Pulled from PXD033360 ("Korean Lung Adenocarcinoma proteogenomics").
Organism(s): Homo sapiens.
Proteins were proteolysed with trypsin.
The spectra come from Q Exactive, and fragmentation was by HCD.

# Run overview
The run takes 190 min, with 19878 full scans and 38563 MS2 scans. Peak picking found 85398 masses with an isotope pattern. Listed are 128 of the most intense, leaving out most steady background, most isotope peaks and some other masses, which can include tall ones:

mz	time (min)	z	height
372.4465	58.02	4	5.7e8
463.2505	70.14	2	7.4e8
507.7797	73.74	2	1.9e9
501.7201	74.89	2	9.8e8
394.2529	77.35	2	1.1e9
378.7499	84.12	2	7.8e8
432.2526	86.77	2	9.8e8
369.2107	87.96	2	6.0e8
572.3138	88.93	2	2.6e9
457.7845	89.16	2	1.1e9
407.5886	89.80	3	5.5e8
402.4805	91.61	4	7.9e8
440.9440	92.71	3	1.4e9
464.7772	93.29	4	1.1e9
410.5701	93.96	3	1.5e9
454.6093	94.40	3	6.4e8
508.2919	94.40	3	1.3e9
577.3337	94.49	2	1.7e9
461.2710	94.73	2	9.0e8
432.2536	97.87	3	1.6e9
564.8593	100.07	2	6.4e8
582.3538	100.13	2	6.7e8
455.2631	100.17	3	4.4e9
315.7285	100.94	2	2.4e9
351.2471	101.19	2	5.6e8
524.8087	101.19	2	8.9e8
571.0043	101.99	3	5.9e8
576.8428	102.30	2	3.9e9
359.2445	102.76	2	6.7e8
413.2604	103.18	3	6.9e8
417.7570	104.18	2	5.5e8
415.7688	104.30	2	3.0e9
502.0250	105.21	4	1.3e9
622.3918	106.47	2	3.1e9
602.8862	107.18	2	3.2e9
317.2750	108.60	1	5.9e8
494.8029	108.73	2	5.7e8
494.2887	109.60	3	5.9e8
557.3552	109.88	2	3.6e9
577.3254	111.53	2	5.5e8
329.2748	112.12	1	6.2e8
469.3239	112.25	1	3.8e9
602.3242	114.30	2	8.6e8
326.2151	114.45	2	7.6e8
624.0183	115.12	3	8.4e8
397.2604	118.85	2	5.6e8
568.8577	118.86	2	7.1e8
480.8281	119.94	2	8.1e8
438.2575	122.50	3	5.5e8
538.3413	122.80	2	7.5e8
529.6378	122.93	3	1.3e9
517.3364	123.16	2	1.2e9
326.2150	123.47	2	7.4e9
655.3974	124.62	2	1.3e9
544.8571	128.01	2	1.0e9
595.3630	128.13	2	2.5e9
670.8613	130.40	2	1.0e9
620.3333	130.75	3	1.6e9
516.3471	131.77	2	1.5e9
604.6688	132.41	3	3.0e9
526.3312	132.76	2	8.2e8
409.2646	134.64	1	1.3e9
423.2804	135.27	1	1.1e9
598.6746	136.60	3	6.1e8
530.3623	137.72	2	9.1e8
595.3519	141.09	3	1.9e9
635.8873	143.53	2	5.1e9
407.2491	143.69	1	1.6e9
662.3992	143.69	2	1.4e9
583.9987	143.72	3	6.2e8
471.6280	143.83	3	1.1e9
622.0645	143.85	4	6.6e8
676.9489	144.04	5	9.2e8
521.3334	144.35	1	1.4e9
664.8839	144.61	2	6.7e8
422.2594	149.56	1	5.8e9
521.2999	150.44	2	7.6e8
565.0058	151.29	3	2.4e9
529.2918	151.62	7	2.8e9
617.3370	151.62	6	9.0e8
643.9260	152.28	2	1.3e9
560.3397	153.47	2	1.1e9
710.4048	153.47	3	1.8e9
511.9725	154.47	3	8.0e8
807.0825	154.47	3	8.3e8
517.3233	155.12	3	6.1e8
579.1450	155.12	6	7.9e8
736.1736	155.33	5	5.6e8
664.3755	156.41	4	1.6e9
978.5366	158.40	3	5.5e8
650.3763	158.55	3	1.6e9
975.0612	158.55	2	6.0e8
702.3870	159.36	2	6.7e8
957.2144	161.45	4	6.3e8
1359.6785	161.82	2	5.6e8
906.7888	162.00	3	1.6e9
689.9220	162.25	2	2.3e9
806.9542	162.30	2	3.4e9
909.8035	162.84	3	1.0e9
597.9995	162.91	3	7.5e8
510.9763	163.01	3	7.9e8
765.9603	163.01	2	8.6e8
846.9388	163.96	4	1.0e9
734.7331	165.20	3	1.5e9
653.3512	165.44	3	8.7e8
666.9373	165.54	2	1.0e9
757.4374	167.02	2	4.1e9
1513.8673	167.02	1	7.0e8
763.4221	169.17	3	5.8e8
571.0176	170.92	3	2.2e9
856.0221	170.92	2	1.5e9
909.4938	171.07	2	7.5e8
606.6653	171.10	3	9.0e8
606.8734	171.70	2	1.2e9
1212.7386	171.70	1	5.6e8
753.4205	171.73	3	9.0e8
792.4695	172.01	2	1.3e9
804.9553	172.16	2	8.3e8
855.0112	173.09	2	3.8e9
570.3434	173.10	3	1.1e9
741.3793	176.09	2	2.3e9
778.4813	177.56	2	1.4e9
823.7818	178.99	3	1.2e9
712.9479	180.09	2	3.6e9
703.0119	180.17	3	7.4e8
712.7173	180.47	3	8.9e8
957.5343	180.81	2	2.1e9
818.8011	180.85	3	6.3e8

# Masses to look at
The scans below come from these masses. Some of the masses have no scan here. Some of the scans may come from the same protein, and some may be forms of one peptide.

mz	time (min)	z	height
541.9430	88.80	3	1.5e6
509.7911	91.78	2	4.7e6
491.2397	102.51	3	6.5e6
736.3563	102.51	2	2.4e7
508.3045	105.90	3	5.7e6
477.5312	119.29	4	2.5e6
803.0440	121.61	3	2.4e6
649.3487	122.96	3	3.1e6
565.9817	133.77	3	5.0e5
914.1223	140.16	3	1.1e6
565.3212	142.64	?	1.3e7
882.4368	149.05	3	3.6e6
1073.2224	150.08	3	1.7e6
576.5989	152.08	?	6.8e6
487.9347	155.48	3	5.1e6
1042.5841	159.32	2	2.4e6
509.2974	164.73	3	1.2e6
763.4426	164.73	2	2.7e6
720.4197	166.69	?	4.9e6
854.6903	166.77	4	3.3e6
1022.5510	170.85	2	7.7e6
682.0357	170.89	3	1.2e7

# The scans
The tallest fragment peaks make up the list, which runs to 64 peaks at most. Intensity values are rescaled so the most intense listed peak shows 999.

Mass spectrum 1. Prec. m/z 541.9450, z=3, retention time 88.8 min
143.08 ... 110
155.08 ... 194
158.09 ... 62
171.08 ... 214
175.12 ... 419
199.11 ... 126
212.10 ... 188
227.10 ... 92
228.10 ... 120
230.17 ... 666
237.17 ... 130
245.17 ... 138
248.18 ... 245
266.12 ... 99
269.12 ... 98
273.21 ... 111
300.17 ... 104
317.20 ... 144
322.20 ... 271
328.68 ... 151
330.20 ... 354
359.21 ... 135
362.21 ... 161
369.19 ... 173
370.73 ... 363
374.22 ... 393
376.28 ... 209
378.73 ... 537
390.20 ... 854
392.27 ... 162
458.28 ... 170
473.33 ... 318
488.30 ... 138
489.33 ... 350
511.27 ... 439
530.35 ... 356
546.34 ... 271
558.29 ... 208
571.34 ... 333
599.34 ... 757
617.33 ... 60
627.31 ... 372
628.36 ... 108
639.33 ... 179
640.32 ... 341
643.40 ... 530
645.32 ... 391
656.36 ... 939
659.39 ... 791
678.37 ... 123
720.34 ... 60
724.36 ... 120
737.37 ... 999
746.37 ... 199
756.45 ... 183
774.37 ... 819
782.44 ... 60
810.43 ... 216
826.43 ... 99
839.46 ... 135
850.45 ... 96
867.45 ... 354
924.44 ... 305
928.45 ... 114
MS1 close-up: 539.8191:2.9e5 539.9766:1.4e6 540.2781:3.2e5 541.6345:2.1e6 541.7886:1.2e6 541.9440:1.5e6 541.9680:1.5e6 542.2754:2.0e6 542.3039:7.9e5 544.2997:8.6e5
Putative IDs:
  [TMT6plex]-C[Carbamidomethyl]PASELPEHQAR (confidence 90%)
Protein: RAS protein activator like-3 (RASAL3, Q86YV0)
Peak annotations: 158.09 is y(1)-NH3, 175.12 is y(1), 230.17 is intact tag, 362.21 is a(1), 369.19 is y(6)^2+, 390.20 is b(1), 511.27 is y(4), 558.29 is b(3), 617.33 is a(4), 627.31 is b(4)-H2O, 640.32 is y(5), 645.32 is b(4), 720.34 is y(6)-NH3, 737.37 is y(6), 746.37 is a(5), 774.37 is b(5), 850.45 is y(7)

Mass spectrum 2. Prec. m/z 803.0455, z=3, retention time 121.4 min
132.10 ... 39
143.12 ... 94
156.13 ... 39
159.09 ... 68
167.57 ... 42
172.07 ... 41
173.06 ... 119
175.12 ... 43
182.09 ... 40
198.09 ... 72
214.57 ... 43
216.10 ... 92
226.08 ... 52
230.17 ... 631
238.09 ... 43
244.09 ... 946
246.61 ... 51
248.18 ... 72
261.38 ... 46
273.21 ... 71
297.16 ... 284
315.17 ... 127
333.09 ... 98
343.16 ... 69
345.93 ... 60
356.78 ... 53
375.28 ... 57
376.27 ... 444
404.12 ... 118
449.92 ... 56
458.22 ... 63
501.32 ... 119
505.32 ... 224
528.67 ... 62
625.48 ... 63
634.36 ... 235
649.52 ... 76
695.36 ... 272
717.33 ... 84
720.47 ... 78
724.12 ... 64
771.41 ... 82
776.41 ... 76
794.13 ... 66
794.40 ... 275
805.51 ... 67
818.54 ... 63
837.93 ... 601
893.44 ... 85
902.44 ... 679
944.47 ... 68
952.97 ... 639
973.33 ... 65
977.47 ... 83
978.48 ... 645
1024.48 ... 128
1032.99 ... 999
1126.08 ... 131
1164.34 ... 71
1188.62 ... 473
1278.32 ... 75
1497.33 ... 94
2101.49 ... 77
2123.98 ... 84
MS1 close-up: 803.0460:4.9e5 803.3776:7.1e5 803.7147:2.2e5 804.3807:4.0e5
Putative IDs:
  GDAVC[Carbamidomethyl]TESGWRPLPSC[Carbamidomethyl]EEK[TMT6plex] (confidence 99%)
Protein: Complement factor H (CFH, P08603)
Peak annotations: 159.09 is imm. W, 173.06 is b(2), 216.10 is a(3), 226.08 is b(3)-H2O, 230.17 is intact tag, 244.09 is b(3), 315.17 is a(4), 343.16 is b(4), 376.27 is y(1), 505.32 is y(2), 634.36 is y(3), 837.93 is y(12)^2+, 893.44 is y(13)-H2O^2+, 902.44 is y(13)^2+, 952.97 is y(14)^2+, 978.48 is y(6), 1024.48 is y(15)-NH3^2+, 1032.99 is y(15)^2+, 1188.62 is y(8)

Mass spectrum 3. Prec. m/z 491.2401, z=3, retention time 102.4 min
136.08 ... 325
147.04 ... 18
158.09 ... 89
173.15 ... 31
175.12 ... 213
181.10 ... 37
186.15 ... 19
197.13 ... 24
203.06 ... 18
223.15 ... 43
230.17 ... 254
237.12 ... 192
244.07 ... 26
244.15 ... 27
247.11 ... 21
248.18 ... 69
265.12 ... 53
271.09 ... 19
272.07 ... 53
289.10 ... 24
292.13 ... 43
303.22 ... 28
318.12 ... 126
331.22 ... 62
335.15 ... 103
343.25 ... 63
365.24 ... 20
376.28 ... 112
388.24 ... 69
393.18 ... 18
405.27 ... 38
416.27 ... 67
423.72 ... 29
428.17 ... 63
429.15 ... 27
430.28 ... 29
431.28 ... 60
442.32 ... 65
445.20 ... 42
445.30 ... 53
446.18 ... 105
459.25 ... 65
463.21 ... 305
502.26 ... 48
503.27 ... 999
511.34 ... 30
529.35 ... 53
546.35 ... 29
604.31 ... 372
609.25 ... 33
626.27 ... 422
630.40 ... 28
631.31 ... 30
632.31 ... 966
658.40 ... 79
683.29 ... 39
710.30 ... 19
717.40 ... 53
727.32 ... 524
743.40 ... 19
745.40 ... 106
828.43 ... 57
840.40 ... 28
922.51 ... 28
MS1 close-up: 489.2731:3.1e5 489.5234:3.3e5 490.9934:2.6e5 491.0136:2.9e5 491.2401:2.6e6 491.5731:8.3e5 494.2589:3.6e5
Putative IDs:
  [TMT6plex]-TGDEITYQC[Carbamidomethyl]R (confidence 99%)
Protein: Complement factor H (CFH, P08603)
Peak annotations: 136.08 is imm. Y, 158.09 is y(1)-NH3, 175.12 is y(1), 230.17 is intact tag, 237.12 is internal TY-CO, 247.11 is internal TY-H2O, 265.12 is internal TY, 289.10 is internal QC[Carbamidomethyl], 292.13 is internal YQ, 303.22 is a(1), 318.12 is y(2)-NH3, 331.22 is b(1), 335.15 is y(2), 388.24 is b(2), 393.18 is internal TYQ, 445.20 is y(3)-H2O, 446.18 is y(3)-NH3, 463.21 is y(3), 503.27 is b(3), 604.31 is a(4), 609.25 is y(4)-NH3, 626.27 is y(4), 632.31 is b(4), 710.30 is y(5)-NH3, 717.40 is a(5), 727.32 is y(5), 745.40 is b(5), 828.43 is b(6)-H2O, 840.40 is y(6)

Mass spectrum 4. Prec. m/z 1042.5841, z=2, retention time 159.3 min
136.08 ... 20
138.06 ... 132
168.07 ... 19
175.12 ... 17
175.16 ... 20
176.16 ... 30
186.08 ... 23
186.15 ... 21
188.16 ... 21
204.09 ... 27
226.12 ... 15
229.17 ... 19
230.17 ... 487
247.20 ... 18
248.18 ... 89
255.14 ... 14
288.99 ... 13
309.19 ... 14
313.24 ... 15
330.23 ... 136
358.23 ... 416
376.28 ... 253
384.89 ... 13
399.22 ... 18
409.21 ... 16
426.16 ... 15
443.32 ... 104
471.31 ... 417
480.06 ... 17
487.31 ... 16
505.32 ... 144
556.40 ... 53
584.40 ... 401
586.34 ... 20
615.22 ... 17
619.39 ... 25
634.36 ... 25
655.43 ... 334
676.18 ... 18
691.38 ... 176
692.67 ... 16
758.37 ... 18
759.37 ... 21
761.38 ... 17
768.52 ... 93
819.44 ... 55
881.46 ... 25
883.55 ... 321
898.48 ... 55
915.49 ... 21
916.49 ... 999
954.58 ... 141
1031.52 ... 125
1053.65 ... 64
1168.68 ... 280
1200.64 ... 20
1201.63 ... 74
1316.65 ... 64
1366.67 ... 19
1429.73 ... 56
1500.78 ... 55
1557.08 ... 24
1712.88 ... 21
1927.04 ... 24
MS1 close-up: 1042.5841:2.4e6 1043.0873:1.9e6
Putative IDs:
  [TMT6plex]-QLLALDAVDPQGEEK[TMT6plex] (confidence 99%)
Protein: BAG family molecular chaperone regulator 5 (BAG5, Q9UL15)
Peak annotations: 226.12 is internal PQ, 230.17 is intact tag, 330.23 is a(1), 358.23 is b(1), 376.28 is y(1), 399.22 is internal LDAV, 443.32 is a(2), 471.31 is b(2), 487.31 is y(2)-H2O, 505.32 is y(2), 556.40 is a(3), 584.40 is b(3), 634.36 is y(3), 655.43 is b(4), 691.38 is y(4), 768.52 is b(5), 819.44 is y(5), 883.55 is b(6), 898.48 is y(6)-H2O, 916.49 is y(6), 954.58 is b(7), 1031.52 is y(7), 1053.65 is b(8), 1168.68 is b(9), 1201.63 is y(9), 1316.65 is y(10), 1429.73 is y(11), 1500.78 is y(12)

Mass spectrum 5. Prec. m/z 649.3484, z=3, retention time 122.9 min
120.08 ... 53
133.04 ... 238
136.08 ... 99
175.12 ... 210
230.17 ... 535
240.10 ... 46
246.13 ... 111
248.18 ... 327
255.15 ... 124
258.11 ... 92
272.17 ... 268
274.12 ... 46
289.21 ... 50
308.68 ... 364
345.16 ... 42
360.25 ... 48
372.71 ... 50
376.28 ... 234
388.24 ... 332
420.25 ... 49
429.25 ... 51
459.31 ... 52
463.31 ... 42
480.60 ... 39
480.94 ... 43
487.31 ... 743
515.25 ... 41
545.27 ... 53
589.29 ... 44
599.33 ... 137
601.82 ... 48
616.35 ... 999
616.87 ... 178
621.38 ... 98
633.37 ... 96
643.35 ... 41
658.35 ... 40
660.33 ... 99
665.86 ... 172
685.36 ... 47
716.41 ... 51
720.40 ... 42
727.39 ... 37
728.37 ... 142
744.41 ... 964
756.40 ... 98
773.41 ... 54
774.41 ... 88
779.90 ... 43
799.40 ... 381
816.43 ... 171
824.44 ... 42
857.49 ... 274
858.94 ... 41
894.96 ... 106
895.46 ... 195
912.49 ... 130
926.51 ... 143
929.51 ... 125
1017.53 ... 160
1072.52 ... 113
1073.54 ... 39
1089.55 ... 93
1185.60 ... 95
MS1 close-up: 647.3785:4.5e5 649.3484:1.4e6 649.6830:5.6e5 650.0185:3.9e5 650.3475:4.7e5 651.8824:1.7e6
Putative IDs:
  [TMT6plex]-SAVEQLC[Carbamidomethyl]LAESTRPR (confidence 99%)
Protein: Pleckstrin homology domain-containing family A member 5 (PLEKHA5, Q9HAU0)
Peak annotations: 133.04 is imm. C(cam), 175.12 is y(1), 230.17 is intact tag, 240.10 is internal EQ-H2O, 246.13 is internal LC[Carbamidomethyl]-CO, 255.15 is y(2)-NH3, 258.11 is internal EQ, 272.17 is y(2), 274.12 is internal LC[Carbamidomethyl], 289.21 is a(1), 308.68 is y(5)^2+, 345.16 is internal C[Carbamidomethyl]LA, 360.25 is a(2), 388.24 is b(2), 459.31 is a(3), 487.31 is b(3), 545.27 is y(9)^2+, 599.33 is y(5)-NH3, 601.82 is y(10)^2+, 616.35 is b(4), 643.35 is p-H2O^3+, 716.41 is a(5), 727.39 is b(5)-NH3, 728.37 is y(6)-NH3, 744.41 is b(5), 779.90 is y(13)^2+, 799.40 is y(7)-NH3, 816.43 is y(7), 857.49 is b(6), 912.49 is y(8)-NH3, 929.51 is y(8), 1017.53 is b(7), 1072.52 is y(9)-NH3, 1089.55 is y(9), 1185.60 is y(10)-NH3

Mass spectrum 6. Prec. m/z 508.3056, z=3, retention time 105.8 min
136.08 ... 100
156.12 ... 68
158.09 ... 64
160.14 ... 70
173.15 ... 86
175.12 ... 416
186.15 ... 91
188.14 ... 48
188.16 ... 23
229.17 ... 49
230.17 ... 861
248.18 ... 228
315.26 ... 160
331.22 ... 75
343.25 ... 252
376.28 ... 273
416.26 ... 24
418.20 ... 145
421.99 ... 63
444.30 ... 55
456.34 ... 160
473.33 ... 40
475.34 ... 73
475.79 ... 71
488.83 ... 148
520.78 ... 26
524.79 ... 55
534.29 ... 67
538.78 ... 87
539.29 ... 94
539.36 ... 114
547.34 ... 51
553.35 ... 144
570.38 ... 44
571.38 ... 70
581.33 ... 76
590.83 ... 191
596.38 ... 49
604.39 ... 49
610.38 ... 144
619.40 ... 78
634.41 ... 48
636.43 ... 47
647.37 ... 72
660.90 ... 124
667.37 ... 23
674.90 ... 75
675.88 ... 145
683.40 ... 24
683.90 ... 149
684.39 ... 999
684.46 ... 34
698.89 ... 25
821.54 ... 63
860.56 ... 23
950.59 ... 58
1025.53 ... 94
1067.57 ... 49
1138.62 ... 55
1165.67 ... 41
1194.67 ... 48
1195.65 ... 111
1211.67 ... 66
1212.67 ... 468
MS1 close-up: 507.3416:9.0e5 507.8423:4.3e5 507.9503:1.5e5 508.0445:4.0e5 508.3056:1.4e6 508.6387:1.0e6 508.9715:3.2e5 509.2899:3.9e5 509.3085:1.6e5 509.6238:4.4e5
Putative IDs:
  [TMT6plex]-IIYK[TMT6plex]ENER (confidence 99%)
Protein: Complement factor H (CFH, P08603)
Peak annotations: 136.08 is imm. Y, 158.09 is y(1)-NH3, 175.12 is y(1), 230.17 is intact tag, 315.26 is a(1), 343.25 is b(1), 418.20 is y(3), 456.34 is b(2), 488.83 is b(4)^2+, 534.29 is y(6)^2+, 553.35 is b(5)^2+, 590.83 is y(7)^2+, 610.38 is b(6)^2+, 619.40 is b(3), 634.41 is internal IYK[TMT6plex], 674.90 is b(7)^2+, 1067.57 is y(6)

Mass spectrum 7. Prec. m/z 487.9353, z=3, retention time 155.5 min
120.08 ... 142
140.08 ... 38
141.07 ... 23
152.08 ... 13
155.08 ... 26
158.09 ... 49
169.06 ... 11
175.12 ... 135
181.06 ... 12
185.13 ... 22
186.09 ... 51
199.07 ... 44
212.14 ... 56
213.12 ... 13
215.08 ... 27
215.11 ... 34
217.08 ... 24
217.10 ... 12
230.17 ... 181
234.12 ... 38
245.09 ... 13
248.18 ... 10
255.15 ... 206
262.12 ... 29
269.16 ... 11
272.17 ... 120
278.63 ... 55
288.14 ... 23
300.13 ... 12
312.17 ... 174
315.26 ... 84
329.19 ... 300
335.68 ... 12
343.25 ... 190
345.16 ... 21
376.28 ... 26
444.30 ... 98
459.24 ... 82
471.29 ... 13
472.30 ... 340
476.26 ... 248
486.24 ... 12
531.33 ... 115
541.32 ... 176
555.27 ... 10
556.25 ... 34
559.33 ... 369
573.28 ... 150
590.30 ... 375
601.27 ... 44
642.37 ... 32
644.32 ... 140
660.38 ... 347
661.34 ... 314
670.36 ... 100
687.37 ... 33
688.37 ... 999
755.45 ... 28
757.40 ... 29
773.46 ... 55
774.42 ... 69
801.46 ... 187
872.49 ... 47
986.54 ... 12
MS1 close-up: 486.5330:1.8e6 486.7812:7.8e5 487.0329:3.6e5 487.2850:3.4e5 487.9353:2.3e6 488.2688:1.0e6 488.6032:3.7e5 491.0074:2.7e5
Putative IDs:
  [TMT6plex]-LESELANFGPR (confidence 99%)
Protein: Structural maintenance of chromosomes protein 1A (SMC1A, Q14683)
Peak annotations: 120.08 is imm. F, 155.08 is internal GP, 158.09 is y(1)-NH3, 175.12 is y(1), 185.13 is internal LA, 186.09 is internal AN, 199.07 is internal ES-H2O, 217.08 is internal ES, 230.17 is intact tag, 234.12 is internal NF-CO, 255.15 is y(2)-NH3, 262.12 is internal NF, 272.17 is y(2), 312.17 is y(3)-NH3, 315.26 is a(1), 329.19 is y(3), 343.25 is b(1), 444.30 is a(2), 459.24 is y(4)-NH3, 472.30 is b(2), 476.26 is y(4), 531.33 is a(3), 541.32 is b(3)-H2O, 559.33 is b(3), 573.28 is y(5)-NH3, 590.30 is y(5), 644.32 is y(6)-NH3, 660.38 is a(4), 661.34 is y(6), 670.36 is b(4)-H2O, 688.37 is b(4), 757.40 is y(7)-NH3, 773.46 is a(5), 774.42 is y(7), 801.46 is b(5), 872.49 is b(6), 986.54 is b(7)

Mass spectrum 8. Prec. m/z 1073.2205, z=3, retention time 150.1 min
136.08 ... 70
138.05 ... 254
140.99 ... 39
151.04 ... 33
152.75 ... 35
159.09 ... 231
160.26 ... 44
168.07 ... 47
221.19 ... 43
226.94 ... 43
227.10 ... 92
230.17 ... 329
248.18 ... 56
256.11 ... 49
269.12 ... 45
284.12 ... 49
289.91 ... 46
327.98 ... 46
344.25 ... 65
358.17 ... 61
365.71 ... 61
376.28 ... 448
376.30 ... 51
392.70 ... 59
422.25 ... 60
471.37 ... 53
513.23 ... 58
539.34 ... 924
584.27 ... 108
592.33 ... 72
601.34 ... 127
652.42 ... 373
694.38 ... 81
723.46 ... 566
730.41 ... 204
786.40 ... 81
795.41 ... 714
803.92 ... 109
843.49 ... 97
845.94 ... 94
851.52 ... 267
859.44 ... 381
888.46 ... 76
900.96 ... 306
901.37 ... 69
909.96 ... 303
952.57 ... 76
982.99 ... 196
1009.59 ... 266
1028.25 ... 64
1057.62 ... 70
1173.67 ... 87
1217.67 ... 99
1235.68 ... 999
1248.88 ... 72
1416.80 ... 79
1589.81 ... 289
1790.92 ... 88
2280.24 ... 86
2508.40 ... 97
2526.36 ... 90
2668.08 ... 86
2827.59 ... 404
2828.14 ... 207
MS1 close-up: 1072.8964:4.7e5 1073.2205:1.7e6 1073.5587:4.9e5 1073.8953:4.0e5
Putative IDs:
  [TMT6plex]-RNTEILTGSWSDQTYPEGTQAIYK[TMT6plex] as its M+1 isotope (confidence 99%)
Protein: Complement factor H (CFH, P08603)
Peak annotations: 136.08 is imm. Y, 159.09 is imm. W, 227.10 is internal PE, 230.17 is intact tag, 284.12 is internal PEG, 358.17 is internal GTQA, 365.71 is b(4)^2+, 376.28 is y(1), 422.25 is b(5)^2+, 513.23 is internal PEGTQ, 539.34 is y(2), 584.27 is internal PEGTQA, 592.33 is b(9)-H2O^2+, 601.34 is b(9)^2+, 652.42 is y(3), 694.38 is b(10)^2+, 723.46 is y(4), 730.41 is b(4), 786.40 is b(12)-H2O^2+, 795.41 is b(12)^2+, 843.49 is b(5), 851.52 is y(5), 859.44 is b(13)^2+, 900.96 is b(14)-H2O^2+, 909.96 is b(14)^2+, 952.57 is y(6), 982.99 is b(15)-NH3^2+, 1009.59 is y(7), 1057.62 is b(7), 1217.67 is y(9)-H2O, 1235.68 is y(9), 1589.81 is b(12)

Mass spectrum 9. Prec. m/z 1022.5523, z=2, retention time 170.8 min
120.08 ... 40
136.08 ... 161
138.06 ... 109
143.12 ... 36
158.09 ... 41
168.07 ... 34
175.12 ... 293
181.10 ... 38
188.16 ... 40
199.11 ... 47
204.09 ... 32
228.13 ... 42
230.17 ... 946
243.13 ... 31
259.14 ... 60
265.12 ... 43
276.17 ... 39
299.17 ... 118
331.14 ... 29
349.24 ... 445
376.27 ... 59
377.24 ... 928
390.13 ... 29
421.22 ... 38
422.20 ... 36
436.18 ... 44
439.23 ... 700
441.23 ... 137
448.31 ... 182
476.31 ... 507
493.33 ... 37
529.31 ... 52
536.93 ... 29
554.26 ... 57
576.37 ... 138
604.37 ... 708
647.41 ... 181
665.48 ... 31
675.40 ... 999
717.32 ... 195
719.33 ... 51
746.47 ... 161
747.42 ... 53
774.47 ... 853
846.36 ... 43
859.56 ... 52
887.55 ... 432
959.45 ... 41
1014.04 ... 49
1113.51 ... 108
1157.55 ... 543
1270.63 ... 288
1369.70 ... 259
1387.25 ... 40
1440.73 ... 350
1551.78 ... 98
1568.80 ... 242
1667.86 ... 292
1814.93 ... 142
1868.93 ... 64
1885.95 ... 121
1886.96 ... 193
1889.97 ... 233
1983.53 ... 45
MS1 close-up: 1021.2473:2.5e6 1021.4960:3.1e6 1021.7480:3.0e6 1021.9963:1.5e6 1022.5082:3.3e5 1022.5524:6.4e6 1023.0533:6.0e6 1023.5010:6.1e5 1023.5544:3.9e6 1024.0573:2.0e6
Putative IDs:
  [TMT6plex]-FVQAVIPTIEYDYTR (confidence 99%)
Protein: Ubiquitin-like-conjugating enzyme ATG3 (ATG3, Q9NT62)
Peak annotations: 120.08 is imm. F, 136.08 is imm. Y, 158.09 is y(1)-NH3, 175.12 is y(1), 181.10 is internal PT-H2O, 199.11 is internal PT, 228.13 is internal VQ, 230.17 is intact tag, 243.13 is internal IE, 259.14 is y(2)-NH3, 265.12 is internal YT, 276.17 is y(2), 299.17 is internal VQA, 349.24 is a(1), 377.24 is b(1), 421.22 is y(3)-H2O, 422.20 is y(3)-NH3, 439.23 is y(3), 441.23 is internal PTIE, 448.31 is a(2), 476.31 is b(2), 554.26 is y(4), 576.37 is a(3), 604.37 is b(3), 647.41 is a(4), 675.40 is b(4), 717.32 is y(5), 719.33 is internal PTIEYD, 746.47 is a(5), 774.47 is b(5), 846.36 is y(6), 859.56 is a(6), 887.55 is b(6), 959.45 is y(7), 1014.04 is p-NH3^2+, 1157.55 is y(9), 1270.63 is y(10), 1369.70 is y(11), 1440.73 is y(12), 1551.78 is y(13)-NH3, 1568.80 is y(13), 1667.86 is y(14)

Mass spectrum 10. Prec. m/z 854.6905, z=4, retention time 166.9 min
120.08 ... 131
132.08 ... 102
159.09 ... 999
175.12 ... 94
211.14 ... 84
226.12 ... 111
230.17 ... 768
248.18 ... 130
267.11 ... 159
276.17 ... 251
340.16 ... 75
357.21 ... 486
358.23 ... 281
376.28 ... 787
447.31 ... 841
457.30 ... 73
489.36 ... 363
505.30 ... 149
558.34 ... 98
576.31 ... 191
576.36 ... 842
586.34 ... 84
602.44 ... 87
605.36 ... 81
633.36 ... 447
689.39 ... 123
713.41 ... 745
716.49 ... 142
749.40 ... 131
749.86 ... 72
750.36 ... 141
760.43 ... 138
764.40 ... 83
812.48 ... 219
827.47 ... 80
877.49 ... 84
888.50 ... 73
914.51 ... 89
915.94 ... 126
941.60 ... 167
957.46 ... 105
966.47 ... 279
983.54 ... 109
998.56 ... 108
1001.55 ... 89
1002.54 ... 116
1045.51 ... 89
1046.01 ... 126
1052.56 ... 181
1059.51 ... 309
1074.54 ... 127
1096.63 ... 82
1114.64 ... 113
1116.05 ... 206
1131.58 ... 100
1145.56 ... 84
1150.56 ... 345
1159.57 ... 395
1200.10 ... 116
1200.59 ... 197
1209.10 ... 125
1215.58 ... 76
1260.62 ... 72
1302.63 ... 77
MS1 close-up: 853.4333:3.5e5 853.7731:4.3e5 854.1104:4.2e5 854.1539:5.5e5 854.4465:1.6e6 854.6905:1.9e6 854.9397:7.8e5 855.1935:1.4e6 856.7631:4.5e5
Putative IDs:
  [TMT6plex]-QFQPTQDNVEREETWLSVWVHEAK[TMT6plex] as its M+1 isotope (confidence 99%)
Protein: RAS protein activator like-3 (RASAL3, Q86YV0)
Peak annotations: 120.08 is imm. F, 159.09 is imm. W, 226.12 is internal QP, 230.17 is intact tag, 267.11 is internal HE, 357.21 is y(4)^2+, 358.23 is b(1), 376.28 is y(1), 447.31 is y(2), 505.30 is b(2), 558.34 is y(3)-H2O, 576.36 is y(3), 605.36 is a(3), 633.36 is b(3), 713.41 is y(4), 812.48 is y(5), 915.94 is b(13)^2+, 957.46 is b(14)-H2O^2+, 966.47 is b(14)^2+, 998.56 is y(6), 1059.51 is b(15)^2+, 1074.54 is b(7), 1116.05 is b(16)^2+, 1150.56 is b(17)-H2O^2+, 1159.57 is b(17)^2+, 1200.10 is b(18)-H2O^2+, 1200.59 is b(18)-NH3^2+, 1209.10 is b(18)^2+

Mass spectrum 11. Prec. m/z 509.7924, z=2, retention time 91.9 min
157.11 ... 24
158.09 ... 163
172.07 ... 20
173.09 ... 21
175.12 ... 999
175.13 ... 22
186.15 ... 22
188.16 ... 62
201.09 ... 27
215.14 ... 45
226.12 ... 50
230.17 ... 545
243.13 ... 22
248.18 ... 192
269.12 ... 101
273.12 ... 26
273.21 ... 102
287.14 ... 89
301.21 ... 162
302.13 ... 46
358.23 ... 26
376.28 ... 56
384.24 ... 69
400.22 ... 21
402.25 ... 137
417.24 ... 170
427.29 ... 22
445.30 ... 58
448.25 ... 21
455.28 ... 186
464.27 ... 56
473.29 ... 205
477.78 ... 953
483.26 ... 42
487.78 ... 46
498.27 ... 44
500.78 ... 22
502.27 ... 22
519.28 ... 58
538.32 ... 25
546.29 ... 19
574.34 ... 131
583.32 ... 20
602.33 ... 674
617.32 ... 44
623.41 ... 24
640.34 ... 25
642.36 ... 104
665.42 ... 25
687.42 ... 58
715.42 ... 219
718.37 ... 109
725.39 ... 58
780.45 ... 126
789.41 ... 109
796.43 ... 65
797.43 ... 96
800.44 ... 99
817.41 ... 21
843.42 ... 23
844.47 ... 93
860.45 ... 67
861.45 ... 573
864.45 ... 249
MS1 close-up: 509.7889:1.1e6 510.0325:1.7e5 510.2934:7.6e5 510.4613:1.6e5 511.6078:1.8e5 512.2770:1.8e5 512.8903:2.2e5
Putative IDs:
  [TMT6plex]-ATAELER (confidence 99%)
Protein: Pleckstrin homology domain-containing family A member 5 (PLEKHA5, Q9HAU0)
Peak annotations: 157.11 is y(1)-H2O, 158.09 is y(1)-NH3, 173.09 is internal TA, 175.12 is y(1), 201.09 is internal AE, 215.14 is internal EL-CO, 230.17 is intact tag, 243.13 is internal EL, 273.21 is a(1), 287.14 is y(2)-NH3, 301.21 is b(1), 302.13 is internal TAE, 384.24 is b(2)-H2O, 400.22 is y(3)-NH3, 402.25 is b(2), 417.24 is y(3), 445.30 is a(3), 455.28 is b(3)-H2O, 473.29 is b(3), 500.78 is p-H2O^2+, 546.29 is y(4), 574.34 is a(4), 602.33 is b(4), 617.32 is y(5), 687.42 is a(5), 715.42 is b(5), 718.37 is y(6), 844.47 is b(6)

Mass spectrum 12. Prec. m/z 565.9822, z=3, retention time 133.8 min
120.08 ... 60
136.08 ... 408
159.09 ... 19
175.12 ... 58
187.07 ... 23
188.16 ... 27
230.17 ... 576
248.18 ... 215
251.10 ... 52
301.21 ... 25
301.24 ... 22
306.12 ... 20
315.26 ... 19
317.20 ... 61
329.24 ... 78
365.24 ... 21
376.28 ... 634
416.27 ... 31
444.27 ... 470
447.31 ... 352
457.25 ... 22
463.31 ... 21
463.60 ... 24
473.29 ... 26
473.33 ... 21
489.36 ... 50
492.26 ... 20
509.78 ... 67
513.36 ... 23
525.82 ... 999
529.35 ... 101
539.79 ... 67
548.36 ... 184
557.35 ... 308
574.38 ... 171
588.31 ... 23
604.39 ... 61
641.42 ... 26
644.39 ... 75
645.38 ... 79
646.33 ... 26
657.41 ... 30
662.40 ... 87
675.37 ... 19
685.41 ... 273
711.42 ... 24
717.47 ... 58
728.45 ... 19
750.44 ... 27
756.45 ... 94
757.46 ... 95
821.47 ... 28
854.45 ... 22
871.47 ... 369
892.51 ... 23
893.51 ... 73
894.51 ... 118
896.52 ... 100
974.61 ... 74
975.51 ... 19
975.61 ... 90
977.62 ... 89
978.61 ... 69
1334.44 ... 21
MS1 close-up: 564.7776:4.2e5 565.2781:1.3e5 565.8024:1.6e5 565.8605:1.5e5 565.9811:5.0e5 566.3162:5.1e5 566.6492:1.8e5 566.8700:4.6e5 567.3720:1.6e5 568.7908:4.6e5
Putative IDs:
  [TMT6plex]-VDLQADYNTAK[TMT6plex] (confidence 99%)
Protein: Inhibitor of nuclear factor kappa-B kinase subunit epsilon (IKBKE, Q14164)
Peak annotations: 136.08 is imm. Y, 187.07 is internal AD, 230.17 is intact tag, 301.24 is a(1), 329.24 is b(1), 376.28 is y(1), 416.27 is a(2), 444.27 is b(2), 447.31 is y(2), 529.35 is a(3), 548.36 is y(3), 557.35 is b(3), 644.39 is y(4)-H2O, 645.38 is y(4)-NH3, 657.41 is a(4), 662.40 is y(4), 685.41 is b(4), 728.45 is a(5), 756.45 is b(5), 854.45 is b(6)-NH3, 871.47 is b(6)

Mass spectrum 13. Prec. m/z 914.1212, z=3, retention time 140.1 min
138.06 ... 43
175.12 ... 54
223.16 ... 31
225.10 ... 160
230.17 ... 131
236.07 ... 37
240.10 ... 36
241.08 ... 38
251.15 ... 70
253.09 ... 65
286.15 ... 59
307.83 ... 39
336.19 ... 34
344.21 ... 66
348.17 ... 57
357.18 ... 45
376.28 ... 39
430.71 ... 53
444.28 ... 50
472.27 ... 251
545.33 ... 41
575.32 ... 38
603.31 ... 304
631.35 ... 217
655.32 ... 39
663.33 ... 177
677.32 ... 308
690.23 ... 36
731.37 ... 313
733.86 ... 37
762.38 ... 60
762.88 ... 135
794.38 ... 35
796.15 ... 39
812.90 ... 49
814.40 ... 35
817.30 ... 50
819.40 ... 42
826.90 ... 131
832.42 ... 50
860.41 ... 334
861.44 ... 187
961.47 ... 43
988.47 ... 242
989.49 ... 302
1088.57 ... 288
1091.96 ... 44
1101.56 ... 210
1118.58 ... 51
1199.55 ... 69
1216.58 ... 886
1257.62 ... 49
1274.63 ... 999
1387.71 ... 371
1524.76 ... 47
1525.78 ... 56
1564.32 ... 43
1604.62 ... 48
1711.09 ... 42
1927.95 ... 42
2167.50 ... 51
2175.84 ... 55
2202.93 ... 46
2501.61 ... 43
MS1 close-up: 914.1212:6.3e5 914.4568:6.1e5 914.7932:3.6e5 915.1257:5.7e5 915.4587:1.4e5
Putative IDs:
  [TMT6plex]-NQMQEQLDHLGEVQTESAGIQR (confidence 99%)
Protein: Pleckstrin homology domain-containing family A member 5 (PLEKHA5, Q9HAU0)
Peak annotations: 175.12 is y(1), 223.16 is internal HL-CO, 225.10 is internal DH-CO, 230.17 is intact tag, 251.15 is internal HL, 253.09 is internal DH, 286.15 is y(2)-NH3, 344.21 is b(1), 357.18 is internal QLD, 444.28 is a(2), 472.27 is b(2), 575.32 is a(3), 603.31 is b(3), 631.35 is y(6), 677.32 is b(9)^2+, 731.37 is b(4), 733.86 is b(10)^2+, 762.38 is b(11)^2+, 826.90 is b(12)^2+, 832.42 is a(5), 860.41 is b(5), 861.44 is y(8), 988.47 is b(6), 989.49 is y(9), 1088.57 is y(10), 1101.56 is b(7), 1199.55 is b(8)-NH3, 1216.58 is b(8), 1257.62 is y(12)-NH3, 1274.63 is y(12), 1387.71 is y(13)

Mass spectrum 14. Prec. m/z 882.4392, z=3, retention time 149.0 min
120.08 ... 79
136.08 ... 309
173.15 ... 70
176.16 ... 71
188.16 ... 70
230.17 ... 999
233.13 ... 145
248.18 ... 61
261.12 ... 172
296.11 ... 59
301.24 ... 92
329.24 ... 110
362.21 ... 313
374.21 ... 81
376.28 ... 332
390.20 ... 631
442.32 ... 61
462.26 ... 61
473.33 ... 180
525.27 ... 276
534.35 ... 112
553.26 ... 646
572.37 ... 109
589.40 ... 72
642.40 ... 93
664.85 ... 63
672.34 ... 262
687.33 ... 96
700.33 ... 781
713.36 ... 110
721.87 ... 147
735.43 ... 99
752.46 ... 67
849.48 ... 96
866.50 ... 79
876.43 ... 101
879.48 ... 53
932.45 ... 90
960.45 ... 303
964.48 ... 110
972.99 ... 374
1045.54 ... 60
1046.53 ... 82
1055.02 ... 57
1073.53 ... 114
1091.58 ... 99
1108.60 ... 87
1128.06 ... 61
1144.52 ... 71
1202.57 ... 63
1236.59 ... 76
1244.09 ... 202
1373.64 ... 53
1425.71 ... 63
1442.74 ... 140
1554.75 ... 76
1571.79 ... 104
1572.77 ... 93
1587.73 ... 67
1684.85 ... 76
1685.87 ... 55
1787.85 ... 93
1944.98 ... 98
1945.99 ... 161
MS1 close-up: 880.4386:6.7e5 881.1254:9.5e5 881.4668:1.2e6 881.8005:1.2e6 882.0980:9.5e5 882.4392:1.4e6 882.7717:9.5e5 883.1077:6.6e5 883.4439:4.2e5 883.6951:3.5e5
Putative IDs:
  [TMT6plex]-C[Carbamidomethyl]YFPYLENGYNQNYGRK[TMT6plex] as its M+1 isotope (confidence 99%)
Protein: Complement factor H (CFH, P08603) (or a close relative)
Peak annotations: 120.08 is imm. F, 136.08 is imm. Y, 230.17 is intact tag, 233.13 is internal PY-CO, 261.12 is internal PY, 362.21 is a(1), 374.21 is internal PYL, 376.28 is y(1), 390.20 is b(1), 525.27 is a(2), 553.26 is b(2), 572.37 is y(3)-NH3, 589.40 is y(3), 664.85 is y(9)^2+, 672.34 is a(3), 700.33 is b(3), 713.36 is y(10)-NH3^2+, 721.87 is y(10)^2+, 735.43 is y(4)-NH3, 752.46 is y(4), 849.48 is y(5)-NH3, 866.50 is y(5), 876.43 is p-NH3^3+, 932.45 is a(5), 960.45 is b(5), 964.48 is y(14)-NH3^2+, 972.99 is y(14)^2+, 1045.54 is a(6), 1046.53 is y(15)^2+, 1073.53 is b(6), 1091.58 is y(7)-NH3, 1108.60 is y(7), 1128.06 is y(16)^2+, 1202.57 is b(7), 1373.64 is b(9), 1425.71 is y(10)-NH3, 1442.74 is y(10), 1554.75 is y(11)-NH3, 1571.79 is y(11), 1684.85 is y(12), 1944.98 is y(14), 1945.99 is y(14) iso1

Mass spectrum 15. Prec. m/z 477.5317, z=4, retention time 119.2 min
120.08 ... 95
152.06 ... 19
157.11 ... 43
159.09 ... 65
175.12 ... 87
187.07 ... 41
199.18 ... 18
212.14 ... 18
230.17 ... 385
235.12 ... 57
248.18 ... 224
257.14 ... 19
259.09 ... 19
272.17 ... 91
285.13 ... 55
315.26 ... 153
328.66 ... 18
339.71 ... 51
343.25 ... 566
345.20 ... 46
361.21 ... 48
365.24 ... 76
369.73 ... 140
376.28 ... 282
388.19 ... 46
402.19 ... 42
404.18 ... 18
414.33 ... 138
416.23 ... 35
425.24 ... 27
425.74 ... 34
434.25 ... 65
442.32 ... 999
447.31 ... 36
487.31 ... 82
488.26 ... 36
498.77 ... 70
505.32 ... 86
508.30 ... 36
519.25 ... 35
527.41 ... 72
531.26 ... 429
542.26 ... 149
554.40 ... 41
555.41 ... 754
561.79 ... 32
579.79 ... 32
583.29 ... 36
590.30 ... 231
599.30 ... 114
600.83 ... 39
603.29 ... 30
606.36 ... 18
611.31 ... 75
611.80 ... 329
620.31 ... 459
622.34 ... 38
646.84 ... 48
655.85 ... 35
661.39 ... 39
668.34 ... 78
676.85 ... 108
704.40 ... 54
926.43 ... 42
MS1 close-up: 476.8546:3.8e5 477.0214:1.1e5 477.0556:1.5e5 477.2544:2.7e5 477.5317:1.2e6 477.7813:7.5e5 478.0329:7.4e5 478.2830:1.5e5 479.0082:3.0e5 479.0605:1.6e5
Putative IDs:
  [TMT6plex]-LVLLGGEEEGPRRPR (confidence 99%)
Protein: RAS protein activator like-3 (RASAL3, Q86YV0)
Peak annotations: 157.11 is y(1)-H2O, 175.12 is y(1), 187.07 is internal GE, 230.17 is intact tag, 259.09 is internal EE, 272.17 is y(2), 315.26 is a(1), 343.25 is b(1), 361.21 is y(6)-NH3^2+, 369.73 is y(6)^2+, 414.33 is a(2), 425.24 is y(7)-H2O^2+, 425.74 is y(7)-NH3^2+, 434.25 is y(7)^2+, 442.32 is b(2), 498.77 is y(8)^2+, 527.41 is a(3), 555.41 is b(3), 583.29 is y(10)-NH3^2+, 611.31 is y(11)-H2O^2+, 611.80 is y(11)-NH3^2+, 620.31 is y(11)^2+, 668.34 is y(12)-NH3^2+, 676.85 is y(12)^2+

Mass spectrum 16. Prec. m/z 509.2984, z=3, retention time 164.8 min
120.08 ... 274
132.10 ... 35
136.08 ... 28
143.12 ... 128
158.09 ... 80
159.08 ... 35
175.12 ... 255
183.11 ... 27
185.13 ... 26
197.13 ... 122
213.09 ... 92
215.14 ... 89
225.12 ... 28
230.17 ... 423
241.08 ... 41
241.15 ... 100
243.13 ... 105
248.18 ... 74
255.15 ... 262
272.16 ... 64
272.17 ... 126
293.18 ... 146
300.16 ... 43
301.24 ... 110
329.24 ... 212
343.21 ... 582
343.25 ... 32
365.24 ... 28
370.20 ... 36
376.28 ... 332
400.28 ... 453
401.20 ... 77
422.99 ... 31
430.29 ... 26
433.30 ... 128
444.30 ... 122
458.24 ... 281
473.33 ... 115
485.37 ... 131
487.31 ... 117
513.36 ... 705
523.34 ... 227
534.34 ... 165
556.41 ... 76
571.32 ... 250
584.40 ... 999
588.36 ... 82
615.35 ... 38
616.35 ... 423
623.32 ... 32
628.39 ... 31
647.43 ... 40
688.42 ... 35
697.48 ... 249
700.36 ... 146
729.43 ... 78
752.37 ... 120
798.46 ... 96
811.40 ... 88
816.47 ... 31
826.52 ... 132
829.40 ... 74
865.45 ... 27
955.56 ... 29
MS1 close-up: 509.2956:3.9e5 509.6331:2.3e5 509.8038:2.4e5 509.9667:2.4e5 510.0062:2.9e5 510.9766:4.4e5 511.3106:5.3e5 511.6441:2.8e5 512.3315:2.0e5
Putative IDs:
  [TMT6plex]-VALALEELDAPR (confidence 99%)
Protein: RAS protein activator like-3 (RASAL3, Q86YV0)
Peak annotations: 158.09 is y(1)-NH3, 175.12 is y(1), 185.13 is internal AL, 215.14 is internal LE-CO, 225.12 is internal LE-H2O, 230.17 is intact tag, 243.13 is internal LE, 255.15 is y(2)-NH3, 272.17 is y(2), 300.16 is internal LDA, 301.24 is a(1), 329.24 is b(1), 343.21 is y(3), 400.28 is b(2), 458.24 is y(4), 485.37 is a(3), 513.36 is b(3), 556.41 is a(4), 571.32 is y(5), 584.40 is b(4), 697.48 is b(5), 700.36 is y(6), 811.40 is y(7)-H2O, 826.52 is b(6), 829.40 is y(7), 955.56 is b(7)

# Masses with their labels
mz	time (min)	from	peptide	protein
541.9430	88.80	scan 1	[TMT6plex]-C[Carbamidomethyl]PASELPEHQAR	RASAL3
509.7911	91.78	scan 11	[TMT6plex]-ATAELER	PLEKHA5
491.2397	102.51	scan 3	[TMT6plex]-TGDEITYQC[Carbamidomethyl]R	CFH
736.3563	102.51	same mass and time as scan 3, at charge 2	[TMT6plex]-TGDEITYQC[Carbamidomethyl]R	CFH
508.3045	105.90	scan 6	[TMT6plex]-IIYK[TMT6plex]ENER	CFH
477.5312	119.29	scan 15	[TMT6plex]-LVLLGGEEEGPRRPR	RASAL3
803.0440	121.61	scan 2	GDAVC[Carbamidomethyl]TESGWRPLPSC[Carbamidomethyl]EEK[TMT6plex]	CFH
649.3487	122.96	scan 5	[TMT6plex]-SAVEQLC[Carbamidomethyl]LAESTRPR	PLEKHA5
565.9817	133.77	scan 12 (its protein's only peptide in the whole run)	[TMT6plex]-VDLQADYNTAK[TMT6plex]	IKBKE (rests on one peptide)
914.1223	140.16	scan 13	[TMT6plex]-NQMQEQLDHLGEVQTESAGIQR	PLEKHA5
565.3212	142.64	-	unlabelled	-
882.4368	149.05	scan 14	[TMT6plex]-C[Carbamidomethyl]YFPYLENGYNQNYGRK[TMT6plex] as its M+1 isotope	CFH (or a close relative)
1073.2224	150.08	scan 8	[TMT6plex]-RNTEILTGSWSDQTYPEGTQAIYK[TMT6plex] as its M+1 isotope	CFH
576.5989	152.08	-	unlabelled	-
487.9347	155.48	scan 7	[TMT6plex]-LESELANFGPR	SMC1A
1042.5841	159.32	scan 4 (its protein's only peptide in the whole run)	[TMT6plex]-QLLALDAVDPQGEEK[TMT6plex]	BAG5 (rests on one peptide)
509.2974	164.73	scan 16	[TMT6plex]-VALALEELDAPR	RASAL3
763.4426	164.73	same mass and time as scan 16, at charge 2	[TMT6plex]-VALALEELDAPR	RASAL3
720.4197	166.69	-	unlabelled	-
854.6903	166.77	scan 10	[TMT6plex]-QFQPTQDNVEREETWLSVWVHEAK[TMT6plex] as its M+1 isotope	RASAL3
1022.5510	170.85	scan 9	[TMT6plex]-FVQAVIPTIEYDYTR	ATG3
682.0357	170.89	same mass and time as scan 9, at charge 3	[TMT6plex]-FVQAVIPTIEYDYTR	ATG3

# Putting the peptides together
- Scans 1, 10, 15 and 16: 4 peptides of RAS protein activator like-3 (RASAL3, Q86YV0). These scans cover residues 147-161, 291-314, 383-394 and 546-557 of its 1011 residues.
- Scans 2, 3, 6, 8 and 14: 5 peptides of Complement factor H (CFH, P08603). These scans cover residues 28-51, 225-232, 247-265, 286-295 and 389-405 of its 1231 residues. 1 of the peptides could also come from a close relative.
- Scans 5, 11 and 13: 3 peptides of Pleckstrin homology domain-containing family A member 5 (PLEKHA5, Q9HAU0). These scans cover residues 711-717, 734-755 and 885-899 of its 1116 residues.